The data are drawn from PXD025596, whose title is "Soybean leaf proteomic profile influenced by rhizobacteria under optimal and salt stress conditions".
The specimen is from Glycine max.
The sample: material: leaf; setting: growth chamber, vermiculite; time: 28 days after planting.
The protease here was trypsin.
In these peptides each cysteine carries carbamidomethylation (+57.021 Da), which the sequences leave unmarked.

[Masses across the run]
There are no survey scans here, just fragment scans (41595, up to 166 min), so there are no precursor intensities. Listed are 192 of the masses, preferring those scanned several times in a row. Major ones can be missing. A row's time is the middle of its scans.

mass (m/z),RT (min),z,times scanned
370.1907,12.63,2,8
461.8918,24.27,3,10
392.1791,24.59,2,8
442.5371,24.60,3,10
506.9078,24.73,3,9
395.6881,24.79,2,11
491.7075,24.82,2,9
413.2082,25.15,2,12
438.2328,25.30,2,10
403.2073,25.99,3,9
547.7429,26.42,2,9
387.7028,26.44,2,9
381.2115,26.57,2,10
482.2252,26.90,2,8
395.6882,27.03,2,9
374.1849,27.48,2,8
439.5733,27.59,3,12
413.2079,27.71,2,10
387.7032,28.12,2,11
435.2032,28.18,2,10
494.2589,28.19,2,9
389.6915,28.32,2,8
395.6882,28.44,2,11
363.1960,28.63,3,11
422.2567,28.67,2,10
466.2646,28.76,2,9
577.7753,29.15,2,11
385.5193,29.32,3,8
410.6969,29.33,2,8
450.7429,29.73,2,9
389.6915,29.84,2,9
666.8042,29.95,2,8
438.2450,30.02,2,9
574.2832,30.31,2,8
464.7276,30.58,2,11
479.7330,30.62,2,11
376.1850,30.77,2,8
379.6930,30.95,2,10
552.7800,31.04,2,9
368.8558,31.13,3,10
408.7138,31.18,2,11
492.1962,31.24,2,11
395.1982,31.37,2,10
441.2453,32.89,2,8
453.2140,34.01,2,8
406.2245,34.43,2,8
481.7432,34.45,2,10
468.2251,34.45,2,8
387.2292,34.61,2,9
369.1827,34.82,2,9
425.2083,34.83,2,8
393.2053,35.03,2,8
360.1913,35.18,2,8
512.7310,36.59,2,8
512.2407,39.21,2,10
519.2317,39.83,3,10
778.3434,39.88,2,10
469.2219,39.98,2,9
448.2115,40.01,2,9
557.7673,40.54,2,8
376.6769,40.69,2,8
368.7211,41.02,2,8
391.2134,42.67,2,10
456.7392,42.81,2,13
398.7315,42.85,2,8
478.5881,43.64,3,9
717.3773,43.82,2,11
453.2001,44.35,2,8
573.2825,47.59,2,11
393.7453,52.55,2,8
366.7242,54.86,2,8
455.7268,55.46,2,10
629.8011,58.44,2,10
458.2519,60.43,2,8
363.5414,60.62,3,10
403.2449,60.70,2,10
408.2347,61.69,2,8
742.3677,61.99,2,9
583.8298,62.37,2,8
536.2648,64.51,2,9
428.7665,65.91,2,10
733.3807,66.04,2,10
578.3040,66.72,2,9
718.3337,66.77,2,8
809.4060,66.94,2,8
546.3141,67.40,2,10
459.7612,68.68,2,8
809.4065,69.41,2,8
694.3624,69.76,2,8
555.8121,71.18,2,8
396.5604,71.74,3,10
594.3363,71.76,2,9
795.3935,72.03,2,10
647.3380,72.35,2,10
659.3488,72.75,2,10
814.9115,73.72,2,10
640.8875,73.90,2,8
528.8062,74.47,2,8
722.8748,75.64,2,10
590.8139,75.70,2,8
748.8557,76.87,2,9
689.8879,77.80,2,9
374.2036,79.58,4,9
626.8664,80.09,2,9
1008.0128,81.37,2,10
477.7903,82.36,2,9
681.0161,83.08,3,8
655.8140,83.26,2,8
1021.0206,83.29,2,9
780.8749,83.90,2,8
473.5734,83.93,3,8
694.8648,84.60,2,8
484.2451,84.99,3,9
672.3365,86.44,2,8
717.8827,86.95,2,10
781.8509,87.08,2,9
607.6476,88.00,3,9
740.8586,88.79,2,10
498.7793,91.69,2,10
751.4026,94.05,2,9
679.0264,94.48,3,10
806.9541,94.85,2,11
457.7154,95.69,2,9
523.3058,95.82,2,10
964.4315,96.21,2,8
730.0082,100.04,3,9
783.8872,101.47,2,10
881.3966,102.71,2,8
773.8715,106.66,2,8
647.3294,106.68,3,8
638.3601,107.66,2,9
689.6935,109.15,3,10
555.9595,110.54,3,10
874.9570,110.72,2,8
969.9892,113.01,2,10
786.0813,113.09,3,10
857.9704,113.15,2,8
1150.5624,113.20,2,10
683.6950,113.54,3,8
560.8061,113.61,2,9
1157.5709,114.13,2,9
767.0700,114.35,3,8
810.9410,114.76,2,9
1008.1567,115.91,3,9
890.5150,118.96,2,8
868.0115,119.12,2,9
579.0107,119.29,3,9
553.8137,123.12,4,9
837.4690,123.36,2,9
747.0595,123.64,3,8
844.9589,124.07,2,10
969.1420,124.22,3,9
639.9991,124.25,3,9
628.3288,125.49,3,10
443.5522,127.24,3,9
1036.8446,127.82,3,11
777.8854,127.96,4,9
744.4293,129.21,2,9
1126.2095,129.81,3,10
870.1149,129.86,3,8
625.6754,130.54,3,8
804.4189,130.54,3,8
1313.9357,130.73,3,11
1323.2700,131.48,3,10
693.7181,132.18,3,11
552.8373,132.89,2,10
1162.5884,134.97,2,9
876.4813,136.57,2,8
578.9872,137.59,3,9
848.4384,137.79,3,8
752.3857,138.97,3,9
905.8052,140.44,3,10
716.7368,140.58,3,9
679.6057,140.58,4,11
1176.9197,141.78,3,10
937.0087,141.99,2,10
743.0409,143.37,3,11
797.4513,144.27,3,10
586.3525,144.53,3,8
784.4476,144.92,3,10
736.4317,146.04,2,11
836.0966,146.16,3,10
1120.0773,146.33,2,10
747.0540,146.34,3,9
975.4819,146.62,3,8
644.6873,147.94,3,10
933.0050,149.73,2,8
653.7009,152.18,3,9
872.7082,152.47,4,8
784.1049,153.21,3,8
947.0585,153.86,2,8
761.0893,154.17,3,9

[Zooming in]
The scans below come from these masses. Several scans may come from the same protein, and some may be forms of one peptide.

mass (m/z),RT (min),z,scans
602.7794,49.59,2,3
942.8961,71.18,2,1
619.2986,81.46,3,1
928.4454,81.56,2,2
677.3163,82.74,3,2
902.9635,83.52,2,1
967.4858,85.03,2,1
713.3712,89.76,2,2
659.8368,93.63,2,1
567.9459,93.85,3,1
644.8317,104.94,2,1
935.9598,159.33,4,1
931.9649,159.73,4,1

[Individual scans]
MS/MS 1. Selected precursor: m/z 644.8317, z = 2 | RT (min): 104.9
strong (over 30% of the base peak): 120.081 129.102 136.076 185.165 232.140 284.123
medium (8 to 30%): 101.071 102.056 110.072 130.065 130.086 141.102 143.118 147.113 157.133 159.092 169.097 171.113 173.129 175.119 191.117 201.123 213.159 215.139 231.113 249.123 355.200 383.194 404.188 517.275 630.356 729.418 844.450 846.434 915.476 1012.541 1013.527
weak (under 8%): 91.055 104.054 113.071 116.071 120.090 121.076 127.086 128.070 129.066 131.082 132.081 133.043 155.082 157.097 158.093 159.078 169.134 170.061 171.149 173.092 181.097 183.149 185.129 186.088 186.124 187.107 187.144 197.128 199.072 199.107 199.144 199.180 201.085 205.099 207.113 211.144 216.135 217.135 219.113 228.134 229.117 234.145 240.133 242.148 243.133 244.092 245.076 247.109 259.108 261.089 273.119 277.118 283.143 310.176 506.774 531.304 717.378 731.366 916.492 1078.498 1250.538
Peak annotations: 175.119 -> y1, 232.140 -> y2, 404.188 -> y4, 517.275 -> y5, 630.356 -> y6, 729.418 -> y7, 844.450 -> y8, 1012.541 -> y10, 506.774 -> y10(2+), 277.118 -> b2, 158.093 -> y1-17, 259.108 -> b2-18, 102.056 -> a1, 249.123 -> a2, 284.123 -> internal PAD, 383.194 -> internal PADV, 120.081 -> Imm-F
ID: EFPADVILGDGR
Probability correct: 99%
Close rivals: none close

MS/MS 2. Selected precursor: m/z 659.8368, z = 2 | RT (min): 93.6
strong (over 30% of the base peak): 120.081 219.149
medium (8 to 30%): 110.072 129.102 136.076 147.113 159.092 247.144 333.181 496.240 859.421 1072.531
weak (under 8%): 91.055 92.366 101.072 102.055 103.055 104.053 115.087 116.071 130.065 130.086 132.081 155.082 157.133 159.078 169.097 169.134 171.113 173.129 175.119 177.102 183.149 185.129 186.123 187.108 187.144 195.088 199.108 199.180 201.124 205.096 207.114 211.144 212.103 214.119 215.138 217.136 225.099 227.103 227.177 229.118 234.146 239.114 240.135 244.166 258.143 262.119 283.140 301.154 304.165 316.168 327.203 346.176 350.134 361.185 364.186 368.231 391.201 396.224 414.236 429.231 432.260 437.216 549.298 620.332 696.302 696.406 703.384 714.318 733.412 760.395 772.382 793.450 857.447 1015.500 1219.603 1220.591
Peak annotations: 147.113 -> y1, 333.181 -> y3, 496.240 -> y4, 772.382 -> y6, 859.421 -> y7, 1015.500 -> y9, 1072.531 -> y10, 1219.603 -> y11, 247.144 -> b2, 304.165 -> b3, 361.185 -> b4, 129.102 -> y1-18, 130.086 -> y1-17, 258.143 -> y2-18, 219.149 -> a2, 169.097 -> internal VS-18, 173.129 -> internal SL-28, 177.102 -> internal FG-28, 187.108 -> internal VS, 201.124 -> internal SL, 205.096 -> internal FG, 214.119 -> internal GGV, 262.119 -> internal FGG, 346.176 -> internal SLY-18, 350.134 -> internal YGE, 364.186 -> internal SLY, 102.055 -> Imm-E, 120.081 -> Imm-F, 136.076 -> Imm-Y
ID: VFGGVSLYYGEK
Probability correct: 99%
Close rivals: none close

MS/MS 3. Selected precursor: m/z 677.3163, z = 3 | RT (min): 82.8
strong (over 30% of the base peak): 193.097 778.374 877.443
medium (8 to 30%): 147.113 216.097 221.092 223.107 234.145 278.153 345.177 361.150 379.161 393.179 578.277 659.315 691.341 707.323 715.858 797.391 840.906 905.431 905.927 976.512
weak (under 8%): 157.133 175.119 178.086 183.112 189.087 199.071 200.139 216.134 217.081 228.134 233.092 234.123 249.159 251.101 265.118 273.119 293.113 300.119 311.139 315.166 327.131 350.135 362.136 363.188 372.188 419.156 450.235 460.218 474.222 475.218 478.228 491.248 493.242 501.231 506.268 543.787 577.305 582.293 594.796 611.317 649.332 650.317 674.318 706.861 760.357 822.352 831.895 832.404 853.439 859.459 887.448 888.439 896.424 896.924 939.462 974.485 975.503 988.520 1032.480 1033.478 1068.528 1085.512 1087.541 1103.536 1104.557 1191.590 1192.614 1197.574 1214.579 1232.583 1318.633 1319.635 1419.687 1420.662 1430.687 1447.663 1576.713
Peak annotations: 147.113 -> y1, 234.145 -> y2, 363.188 -> y3, 491.248 -> y4, 578.277 -> y5, 707.323 -> y6, 822.352 -> y7, 1032.480 -> y9, 594.796 -> y10(2+), 659.315 -> y11(2+), 715.858 -> y12(2+), 797.391 -> y13(2+), 840.906 -> y14(2+), 905.431 -> y15(2+), 221.092 -> b2, 350.135 -> b3, 216.134 -> y2-18, 345.177 -> y3-18, 474.222 -> y4-17, 650.317 -> y11-18(2+), 706.861 -> y12-18(2+), 831.895 -> y14-18(2+), 896.424 -> y15-18(2+), 896.924 -> y15-17(2+), 419.156 -> b4-18, 193.097 -> a2, 189.087 -> internal ES-28, 199.071 -> internal ES-18, 216.097 -> internal SQ, 217.081 -> internal ES, 265.118 -> internal YE-28, 293.113 -> internal YE, 832.404 -> y14-18(2+) iso1, 905.927 -> y15(2+) iso1, 1033.478 -> y9 iso1
ID: GYESYLERPIDESQESK
Probability correct: 99%
Close rivals: none close
Likely co-fragmented peptide: YSQVVSNALDMK (2+), giving 251.101 -> b2, 278.153 -> y2, 379.161 -> b3, 393.179 -> y3, 478.228 -> b4, 506.268 -> y4, 577.305 -> y5, 691.341 -> y6, 778.374 -> b7, 877.443 -> y8, 976.512 -> y9

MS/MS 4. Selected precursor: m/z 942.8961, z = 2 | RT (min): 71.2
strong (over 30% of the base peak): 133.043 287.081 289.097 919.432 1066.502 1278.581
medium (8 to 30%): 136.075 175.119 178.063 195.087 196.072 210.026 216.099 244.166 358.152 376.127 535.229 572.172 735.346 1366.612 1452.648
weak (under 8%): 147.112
Peak annotations: 147.112 -> y1, 535.229 -> y4, 735.346 -> y6, 919.432 -> y8, 1066.502 -> y9, 1278.581 -> y11, 1452.648 -> y13, 287.081 -> b3-18, 216.099 -> internal QS, 289.097 -> internal CQ, 376.127 -> internal SCQ, 133.043 -> Imm-C(cam)
ID: GSCQSSPDFPSSLCNNK
Probability correct: 90%
Close rivals: none close

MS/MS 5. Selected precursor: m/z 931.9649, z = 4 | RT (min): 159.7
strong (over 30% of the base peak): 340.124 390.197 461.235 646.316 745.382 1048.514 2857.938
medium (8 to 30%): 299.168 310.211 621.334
Peak annotations: 390.197 -> y4, 461.235 -> y5, 646.316 -> y7, 745.382 -> y8, 1048.514 -> y11, 299.168 -> b4
ID: LAGGLGMIMANTEANGEELLADAHLLAATMVGQAAGDK
Probability correct: 60%
Close rivals: none close

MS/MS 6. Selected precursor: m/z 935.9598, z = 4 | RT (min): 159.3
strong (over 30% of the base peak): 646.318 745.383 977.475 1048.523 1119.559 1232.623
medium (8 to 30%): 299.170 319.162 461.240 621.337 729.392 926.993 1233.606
Peak annotations: 319.162 -> y3, 461.240 -> y5, 646.318 -> y7, 745.383 -> y8, 977.475 -> y10, 1048.523 -> y11, 1119.559 -> y12, 1232.623 -> y13, 926.993 -> y19(2+), 1233.606 -> y25(2+), 299.170 -> b4, 729.392 -> b8
ID: LAGGLGM(+15.99)IMANTEANGEELLADAHLLAATMVGQAAGDK
Probability correct: 70%
Close rivals: LAGGLGMIM(+15.99)ANTEANGEELLADAHLLAATMVGQAAGDK 15%

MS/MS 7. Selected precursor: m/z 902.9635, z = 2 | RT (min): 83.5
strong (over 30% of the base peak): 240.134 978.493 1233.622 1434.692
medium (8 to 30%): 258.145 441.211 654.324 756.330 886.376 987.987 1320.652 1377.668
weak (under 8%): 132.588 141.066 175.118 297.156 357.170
Peak annotations: 175.118 -> y1, 654.324 -> y6, 978.493 -> y9, 1233.622 -> y12, 1320.652 -> y13, 1377.668 -> y14, 1434.692 -> y15, 258.145 -> b3, 141.066 -> b2-18, 240.134 -> b3-18, 297.156 -> internal APQ
ID: GTVIGGSPSAPQVASFSSR
Probability correct: 90%
Close rivals: none close

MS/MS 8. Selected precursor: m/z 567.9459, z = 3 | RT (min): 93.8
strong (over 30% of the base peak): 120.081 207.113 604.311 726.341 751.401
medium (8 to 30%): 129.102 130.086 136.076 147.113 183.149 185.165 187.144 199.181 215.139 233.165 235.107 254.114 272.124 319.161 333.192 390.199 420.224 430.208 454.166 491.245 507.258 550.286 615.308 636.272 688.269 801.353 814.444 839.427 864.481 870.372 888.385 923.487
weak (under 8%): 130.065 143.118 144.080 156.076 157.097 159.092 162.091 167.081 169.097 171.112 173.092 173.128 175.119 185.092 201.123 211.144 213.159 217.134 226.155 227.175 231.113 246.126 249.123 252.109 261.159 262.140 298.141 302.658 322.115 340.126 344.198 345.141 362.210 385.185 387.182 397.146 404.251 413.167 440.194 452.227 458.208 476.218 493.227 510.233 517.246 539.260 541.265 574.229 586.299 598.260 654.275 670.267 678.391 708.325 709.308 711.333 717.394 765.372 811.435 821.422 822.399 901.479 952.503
Peak annotations: 147.113 -> y1, 333.192 -> y2, 420.224 -> y3, 507.258 -> y4, 604.311 -> y5, 302.658 -> y5(2+), 717.394 -> y6, 814.444 -> y7, 901.479 -> y8, 235.107 -> b2, 574.229 -> b5, 688.269 -> b6, 801.353 -> b7, 888.385 -> b8, 493.227 -> b9(2+), 129.102 -> y1-18, 130.086 -> y1-17, 586.299 -> y5-18, 870.372 -> b8-18, 207.113 -> a2, 254.114 -> internal PSS-18, 272.124 -> internal PSS, 322.115 -> internal SDH-18, 340.126 -> internal SDH, 452.227 -> internal HNLS, 454.166 -> internal SDHN, 120.081 -> Imm-F, 159.092 -> Imm-W
ID: SFSDHNLSPIPSSWK
Probability correct: 99%
Close rivals: none close
Likely co-fragmented peptide: KPAEDGQLIFLTAGDK (3+), giving 226.155 -> b2, 262.140 -> y2, 319.161 -> y3, 390.199 -> y4, 491.245 -> y5, 541.265 -> b5, 726.341 -> b7, 751.401 -> y7, 839.427 -> b8, 864.481 -> y8

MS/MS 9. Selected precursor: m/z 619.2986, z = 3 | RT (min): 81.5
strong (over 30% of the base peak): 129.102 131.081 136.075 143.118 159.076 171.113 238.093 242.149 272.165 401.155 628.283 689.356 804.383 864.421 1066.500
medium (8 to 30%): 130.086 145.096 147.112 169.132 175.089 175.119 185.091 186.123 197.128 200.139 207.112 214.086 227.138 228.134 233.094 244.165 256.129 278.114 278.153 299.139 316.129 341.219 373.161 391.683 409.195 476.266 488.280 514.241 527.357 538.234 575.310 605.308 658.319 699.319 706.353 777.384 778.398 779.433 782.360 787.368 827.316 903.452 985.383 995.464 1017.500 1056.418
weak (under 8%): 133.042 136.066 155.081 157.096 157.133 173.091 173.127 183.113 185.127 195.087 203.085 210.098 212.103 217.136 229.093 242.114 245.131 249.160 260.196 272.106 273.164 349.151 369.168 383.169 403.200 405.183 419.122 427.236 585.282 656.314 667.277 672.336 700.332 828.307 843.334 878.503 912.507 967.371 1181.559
Peak annotations: 147.112 -> y1, 260.196 -> y2, 488.280 -> y5, 575.310 -> y6, 689.356 -> y7, 804.383 -> y8, 903.452 -> y9, 1017.500 -> y10, 159.076 -> b2, 403.200 -> b4, 129.102 -> y1-18, 130.086 -> y1-17, 672.336 -> y7-17, 658.319 -> b7-18, 131.081 -> a2, 244.165 -> a3, 229.093 -> internal GGN, 349.151 -> internal AYN, 405.183 -> internal MTTA, 136.075 -> Imm-Y
ID: SALMTTAYNVDNSGGNIK
Probability correct: 99%
Close rivals: none close
Likely co-fragmented peptide: AVAMSATEGLMR (2+), giving 171.113 -> b2, 175.119 -> y1, 242.149 -> b3, 476.266 -> y4, 605.308 -> y5, 706.353 -> y6, 864.421 -> y8, 995.464 -> y9, 1066.500 -> y10

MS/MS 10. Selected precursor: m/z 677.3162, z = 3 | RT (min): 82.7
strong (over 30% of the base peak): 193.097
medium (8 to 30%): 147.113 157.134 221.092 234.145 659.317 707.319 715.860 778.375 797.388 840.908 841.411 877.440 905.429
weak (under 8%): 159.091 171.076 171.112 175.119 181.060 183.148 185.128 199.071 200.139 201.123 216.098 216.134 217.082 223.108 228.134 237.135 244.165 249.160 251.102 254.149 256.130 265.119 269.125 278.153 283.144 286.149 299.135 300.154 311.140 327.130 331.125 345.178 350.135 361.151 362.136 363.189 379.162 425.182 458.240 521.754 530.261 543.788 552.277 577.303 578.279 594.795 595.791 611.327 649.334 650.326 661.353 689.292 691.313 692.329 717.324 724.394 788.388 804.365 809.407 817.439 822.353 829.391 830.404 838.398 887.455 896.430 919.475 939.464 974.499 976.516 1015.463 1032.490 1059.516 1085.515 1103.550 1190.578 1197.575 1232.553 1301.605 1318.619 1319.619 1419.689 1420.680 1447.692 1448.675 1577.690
Same precursor as scan 3 and at about the same time. Shared peaks include scan 3's y7, y9, y10(2+), y11(2+), y12(2+), y13(2+), y14(2+) and y15(2+).
Peak annotations: 147.113 -> y1, 234.145 -> y2, 363.189 -> y3, 578.279 -> y5, 707.319 -> y6, 822.353 -> y7, 1032.490 -> y9, 594.795 -> y10(2+), 659.317 -> y11(2+), 715.860 -> y12(2+), 797.388 -> y13(2+), 840.908 -> y14(2+), 905.429 -> y15(2+), 221.092 -> b2, 350.135 -> b3, 216.134 -> y2-18, 345.178 -> y3-18, 1015.463 -> y9-17, 788.388 -> y13-18(2+), 896.430 -> y15-18(2+), 1190.578 -> b10-18, 595.791 -> b10-18(2+), 193.097 -> a2, 199.071 -> internal ES-18, 216.098 -> internal SQ, 217.082 -> internal ES, 286.149 -> internal ER, 841.411 -> y14(2+) iso1
ID: GYESYLERPIDESQESK
Probability correct: 99%
Close rivals: none close
Likely co-fragmented peptide: YSQVVSNALDMK (2+), giving 251.102 -> b2, 278.153 -> y2, 379.162 -> b3, 577.303 -> y5, 778.375 -> b7, 877.440 -> y8, 976.516 -> y9

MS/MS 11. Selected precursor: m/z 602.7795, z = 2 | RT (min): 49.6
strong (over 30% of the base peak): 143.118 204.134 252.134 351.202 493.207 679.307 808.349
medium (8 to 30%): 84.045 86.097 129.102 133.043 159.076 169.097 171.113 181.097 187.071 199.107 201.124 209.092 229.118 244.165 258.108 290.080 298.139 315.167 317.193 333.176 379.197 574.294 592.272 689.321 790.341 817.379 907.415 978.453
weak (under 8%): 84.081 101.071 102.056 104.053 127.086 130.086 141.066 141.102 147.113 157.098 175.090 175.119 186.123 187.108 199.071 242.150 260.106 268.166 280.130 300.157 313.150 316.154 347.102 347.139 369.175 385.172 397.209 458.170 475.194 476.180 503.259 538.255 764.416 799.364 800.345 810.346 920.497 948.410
Peak annotations: 147.113 -> y1, 204.134 -> y2, 333.176 -> y3, 493.207 -> y4, 592.272 -> y5, 679.307 -> y6, 808.349 -> y7, 907.415 -> y8, 978.453 -> y9, 538.255 -> y10(2+), 298.139 -> b3, 397.209 -> b4, 129.102 -> y1-18, 130.086 -> y1-17, 186.123 -> y2-18, 187.108 -> y2-17, 315.167 -> y3-18, 316.154 -> y3-17, 475.194 -> y4-18, 476.180 -> y4-17, 790.341 -> y7-18, 209.092 -> b2-18, 280.130 -> b3-18, 379.197 -> b4-18, 102.056 -> a1, 199.107 -> a2, 141.102 -> internal PA-28, 143.118 -> internal AV-28, 169.097 -> internal PA, 171.113 -> internal AV, 201.124 -> internal VE-28, 229.118 -> internal VE, 260.106 -> internal VC, 268.166 -> internal PAV, 290.080 -> internal CE, 300.157 -> internal AVE, 347.102 -> internal CEG, 347.139 -> internal SVC, 84.045 -> Imm-E-18, 84.081 -> Imm-K-17, 133.043 -> Imm-C(cam)
ID: EPAVESVCEGK
Probability correct: 99%
Close rivals: none close
Likely co-fragmented peptide: GEAMQDAADAAR (2+), giving 175.119 -> y1, 187.071 -> b2, 258.108 -> b3, 317.193 -> y3, 503.259 -> y5, 574.294 -> y6, 689.321 -> y7, 817.379 -> y8

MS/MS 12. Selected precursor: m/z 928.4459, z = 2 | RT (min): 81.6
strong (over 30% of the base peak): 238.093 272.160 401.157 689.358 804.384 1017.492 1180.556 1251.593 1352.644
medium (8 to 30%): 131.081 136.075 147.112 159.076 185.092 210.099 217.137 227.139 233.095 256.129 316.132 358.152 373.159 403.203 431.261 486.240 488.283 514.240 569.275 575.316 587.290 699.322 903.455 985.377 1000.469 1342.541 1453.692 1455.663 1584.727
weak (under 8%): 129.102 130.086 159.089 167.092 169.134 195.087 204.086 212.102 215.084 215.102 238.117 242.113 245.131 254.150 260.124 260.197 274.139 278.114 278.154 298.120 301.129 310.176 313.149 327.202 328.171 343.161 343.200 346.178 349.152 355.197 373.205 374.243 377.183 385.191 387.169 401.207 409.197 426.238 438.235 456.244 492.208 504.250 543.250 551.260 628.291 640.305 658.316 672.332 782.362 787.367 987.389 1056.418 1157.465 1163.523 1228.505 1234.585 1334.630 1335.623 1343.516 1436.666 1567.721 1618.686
Same neutral mass as scan 9, in a different charge state and at about the same time. Recurring here: that scan's y1, y2, y5, y6, y7, y8, y9 and y10.
Peak annotations: 147.112 -> y1, 260.197 -> y2, 374.243 -> y3, 431.261 -> y4, 488.283 -> y5, 575.316 -> y6, 689.358 -> y7, 804.384 -> y8, 903.455 -> y9, 1017.492 -> y10, 1180.556 -> y11, 1251.593 -> y12, 1352.644 -> y13, 1453.692 -> y14, 1584.727 -> y15, 159.076 -> b2, 272.160 -> b3, 403.203 -> b4, 504.250 -> b5, 129.102 -> y1-18, 130.086 -> y1-17, 672.332 -> y7-17, 787.367 -> y8-17, 1000.469 -> y10-17, 1163.523 -> y11-17, 1334.630 -> y13-18, 1335.623 -> y13-17, 1436.666 -> y14-17, 1567.721 -> y15-17, 254.150 -> b3-18, 385.191 -> b4-18, 486.240 -> b5-18, 587.290 -> b6-18, 658.316 -> b7-18, 131.081 -> a2, 215.084 -> internal MT-18, 215.102 -> internal VD, 217.137 -> internal LM-28, 233.095 -> internal MT, 245.131 -> internal LM, 256.129 -> internal TTA-18, 274.139 -> internal TTA, 278.114 -> internal YN, 328.171 -> internal LMT-18, 346.178 -> internal LMT, 349.152 -> internal AYN, 377.183 -> internal YNV, 492.208 -> internal YNVD, 136.075 -> Imm-Y
ID: SALMTTAYNVDNSGGNIK
Probability correct: 99%
Close rivals: none close

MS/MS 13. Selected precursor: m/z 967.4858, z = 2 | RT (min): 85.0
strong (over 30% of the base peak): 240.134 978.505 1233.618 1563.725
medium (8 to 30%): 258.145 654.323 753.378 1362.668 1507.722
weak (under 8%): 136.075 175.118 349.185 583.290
Peak annotations: 175.118 -> y1, 349.185 -> y3, 583.290 -> y5, 654.323 -> y6, 753.378 -> y7, 978.505 -> y9, 1233.618 -> y12, 1362.668 -> y13, 1563.725 -> y16, 258.145 -> b3, 240.134 -> b3-18
ID: GTVIGGSEPSAPQVASFSSR
Probability correct: 99%
Close rivals: none close

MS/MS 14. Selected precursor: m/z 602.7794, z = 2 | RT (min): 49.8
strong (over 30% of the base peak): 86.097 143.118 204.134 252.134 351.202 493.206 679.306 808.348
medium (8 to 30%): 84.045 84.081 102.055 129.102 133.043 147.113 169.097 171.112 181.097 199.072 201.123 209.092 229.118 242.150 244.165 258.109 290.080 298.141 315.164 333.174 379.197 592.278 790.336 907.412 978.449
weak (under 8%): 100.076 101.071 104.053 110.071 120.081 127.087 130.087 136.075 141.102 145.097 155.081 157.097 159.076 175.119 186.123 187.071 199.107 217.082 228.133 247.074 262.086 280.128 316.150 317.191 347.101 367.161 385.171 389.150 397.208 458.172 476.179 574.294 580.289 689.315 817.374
The same precursor as scan 11 and at about the same time. Shared peaks include that scan's y2, y3, y4, y5, y6, y7, y8 and y9.
Peak annotations: 147.113 -> y1, 204.134 -> y2, 333.174 -> y3, 493.206 -> y4, 592.278 -> y5, 679.306 -> y6, 808.348 -> y7, 907.412 -> y8, 978.449 -> y9, 298.141 -> b3, 397.208 -> b4, 129.102 -> y1-18, 130.087 -> y1-17, 186.123 -> y2-18, 315.164 -> y3-18, 316.150 -> y3-17, 476.179 -> y4-17, 790.336 -> y7-18, 209.092 -> b2-18, 280.128 -> b3-18, 379.197 -> b4-18, 102.055 -> a1, 199.107 -> a2, 141.102 -> internal PA-28, 143.118 -> internal AV-28, 169.097 -> internal PA, 171.112 -> internal AV, 199.072 -> internal ES-18, 201.123 -> internal VE-28, 217.082 -> internal ES, 229.118 -> internal VE, 262.086 -> internal CE-28, 290.080 -> internal CE, 347.101 -> internal CEG, 84.045 -> Imm-E-18, 84.081 -> Imm-K-17, 133.043 -> Imm-C(cam)
ID: EPAVESVCEGK
Probability correct: 99%
Close rivals: none close
Likely co-fragmented peptide: GEAMQDAADAAR (2+), giving 175.119 -> y1, 187.071 -> b2, 258.109 -> b3, 317.191 -> y3, 389.150 -> b4, 574.294 -> y6, 689.315 -> y7, 817.374 -> y8

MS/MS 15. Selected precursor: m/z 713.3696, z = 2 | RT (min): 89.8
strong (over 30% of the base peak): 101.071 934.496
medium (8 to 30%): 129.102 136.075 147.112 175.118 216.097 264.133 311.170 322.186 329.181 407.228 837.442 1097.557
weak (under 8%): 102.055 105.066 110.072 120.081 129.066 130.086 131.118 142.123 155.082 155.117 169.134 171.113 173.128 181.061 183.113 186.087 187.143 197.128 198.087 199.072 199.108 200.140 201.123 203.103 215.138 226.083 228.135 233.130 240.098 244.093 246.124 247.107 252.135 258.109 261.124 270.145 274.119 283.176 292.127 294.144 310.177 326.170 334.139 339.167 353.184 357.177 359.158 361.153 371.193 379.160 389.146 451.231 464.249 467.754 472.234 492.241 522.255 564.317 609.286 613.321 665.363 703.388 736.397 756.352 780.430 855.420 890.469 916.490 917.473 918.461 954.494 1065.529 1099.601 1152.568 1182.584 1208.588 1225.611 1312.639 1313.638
Peak annotations: 175.118 -> y1, 322.186 -> y2, 451.231 -> y3, 564.317 -> y4, 665.363 -> y5, 736.397 -> y6, 837.442 -> y7, 934.496 -> y8, 467.754 -> y8(2+), 1097.557 -> y9, 1225.611 -> y10, 613.321 -> y10(2+), 1312.639 -> y11, 201.123 -> b2, 329.181 -> b3, 492.241 -> b4, 916.490 -> y8-18, 917.473 -> y8-17, 1208.588 -> y10-17, 183.113 -> b2-18, 311.170 -> b3-18, 173.128 -> a2, 464.249 -> a4, 171.113 -> internal PT-28, 187.143 -> internal TI-28, 197.128 -> internal TI-18, 198.087 -> internal SQ-18, 199.108 -> internal PT, 215.138 -> internal TI, 216.097 -> internal SQ, 233.130 -> internal YP-28, 252.135 -> internal PTA-18, 261.124 -> internal YP, 264.133 -> internal QY-28, 270.145 -> internal PTA, 292.127 -> internal QY, 361.153 -> internal SQY-18, 371.193 -> internal PTAT, 379.160 -> internal SQY, 101.071 -> Imm-Q, 102.055 -> Imm-E, 120.081 -> Imm-F, 136.075 -> Imm-Y, 1313.638 -> y11 iso1
ID: LSQYPTATIEFR
Probability correct: 99%
Close rivals: none close

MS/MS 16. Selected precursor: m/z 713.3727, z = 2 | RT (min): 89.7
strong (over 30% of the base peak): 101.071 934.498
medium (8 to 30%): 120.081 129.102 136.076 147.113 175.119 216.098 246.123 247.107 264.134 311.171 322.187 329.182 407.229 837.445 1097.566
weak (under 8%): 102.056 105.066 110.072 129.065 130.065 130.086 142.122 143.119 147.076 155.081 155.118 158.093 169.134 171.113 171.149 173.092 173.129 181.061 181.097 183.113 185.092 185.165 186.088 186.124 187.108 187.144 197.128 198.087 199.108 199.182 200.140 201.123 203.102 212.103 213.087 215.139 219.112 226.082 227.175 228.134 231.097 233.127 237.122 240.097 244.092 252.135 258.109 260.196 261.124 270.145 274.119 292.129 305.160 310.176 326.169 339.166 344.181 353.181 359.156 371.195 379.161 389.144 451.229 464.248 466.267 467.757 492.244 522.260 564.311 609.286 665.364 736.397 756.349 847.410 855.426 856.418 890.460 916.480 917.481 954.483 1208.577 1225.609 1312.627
The same precursor as scan 15 and at about the same time. Shared peaks include that scan's y4, y5, y6, y7, y8, y8(2+), y9 and y10.
Peak annotations: 175.119 -> y1, 322.187 -> y2, 451.229 -> y3, 564.311 -> y4, 665.364 -> y5, 736.397 -> y6, 837.445 -> y7, 934.498 -> y8, 467.757 -> y8(2+), 1097.566 -> y9, 1225.609 -> y10, 201.123 -> b2, 329.182 -> b3, 492.244 -> b4, 158.093 -> y1-17, 305.160 -> y2-17, 916.480 -> y8-18, 917.481 -> y8-17, 183.113 -> b2-18, 311.171 -> b3-18, 173.129 -> a2, 464.248 -> a4, 155.081 -> internal TA-18, 171.113 -> internal PT-28, 173.092 -> internal TA, 181.097 -> internal PT-18, 187.144 -> internal TI-28, 197.128 -> internal TI-18, 198.087 -> internal SQ-18, 199.108 -> internal PT, 215.139 -> internal TI, 216.098 -> internal SQ, 233.127 -> internal YP-28, 252.135 -> internal PTA-18, 261.124 -> internal YP, 264.134 -> internal QY-28, 270.145 -> internal PTA, 292.129 -> internal QY, 326.169 -> internal TIE-18, 344.181 -> internal TIE, 371.195 -> internal PTAT, 379.161 -> internal SQY, 101.071 -> Imm-Q, 102.056 -> Imm-E, 120.081 -> Imm-F, 136.076 -> Imm-Y
ID: LSQYPTATIEFR
Probability correct: 99%
Close rivals: none close

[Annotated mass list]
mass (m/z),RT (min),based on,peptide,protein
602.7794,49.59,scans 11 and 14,EPAVESVCEGK,a variant or close relative of Subtilisin-like protease SBT1.4 (I1KHC9)
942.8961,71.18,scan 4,GSCQSSPDFPSSLCNNK,Subtilisin-like protease SBT1.4 (I1KHC9)
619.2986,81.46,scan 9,SALMTTAYNVDNSGGNIK,a variant or close relative of Subtilisin-like protease SBT1.4 (I1KHC9)
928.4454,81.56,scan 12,SALMTTAYNVDNSGGNIK,a variant or close relative of Subtilisin-like protease SBT1.4 (I1KHC9)
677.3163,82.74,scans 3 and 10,GYESYLERPIDESQESK,Subtilisin-like protease SBT1.4 (I1KHC9)
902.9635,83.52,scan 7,GTVIGGSPSAPQVASFSSR,a variant or close relative of Subtilisin-like protease SBT1.4 (I1KHC9)
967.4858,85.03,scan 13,GTVIGGSEPSAPQVASFSSR,Subtilisin-like protease SBT1.4 (I1KHC9)
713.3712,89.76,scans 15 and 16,LSQYPTATIEFR,Subtilisin-like protease SBT1.4 (I1KHC9)
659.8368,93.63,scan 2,VFGGVSLYYGEK,Subtilisin-like protease SBT1.4 (I1KHC9)
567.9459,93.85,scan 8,SFSDHNLSPIPSSWK,a variant or close relative of Subtilisin-like protease SBT1.4 (I1KHC9)
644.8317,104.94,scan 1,EFPADVILGDGR,Subtilisin-like protease SBT1.4 (I1KHC9)
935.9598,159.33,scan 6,LAGGLGM(+15.99)IMANTEANGEELLADAHLLAATMVGQAAGDK (site uncertain),Subtilisin-like protease SBT1.4 (I1KHC9)
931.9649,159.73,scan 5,LAGGLGMIMANTEANGEELLADAHLLAATMVGQAAGDK (uncertain),"Subtilisin-like protease SBT1.4 (I1KHC9), if the peptide is right"

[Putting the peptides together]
- Scans 1, 2, 3, 4, 6, 7, 8, 9, 10, 11, 12, 13, 14, 15 and 16: 11 peptides of Subtilisin-like protease SBT1.4 (LOC100796787, I1KHC9) or of its close relatives. Scan 5 may belong here too.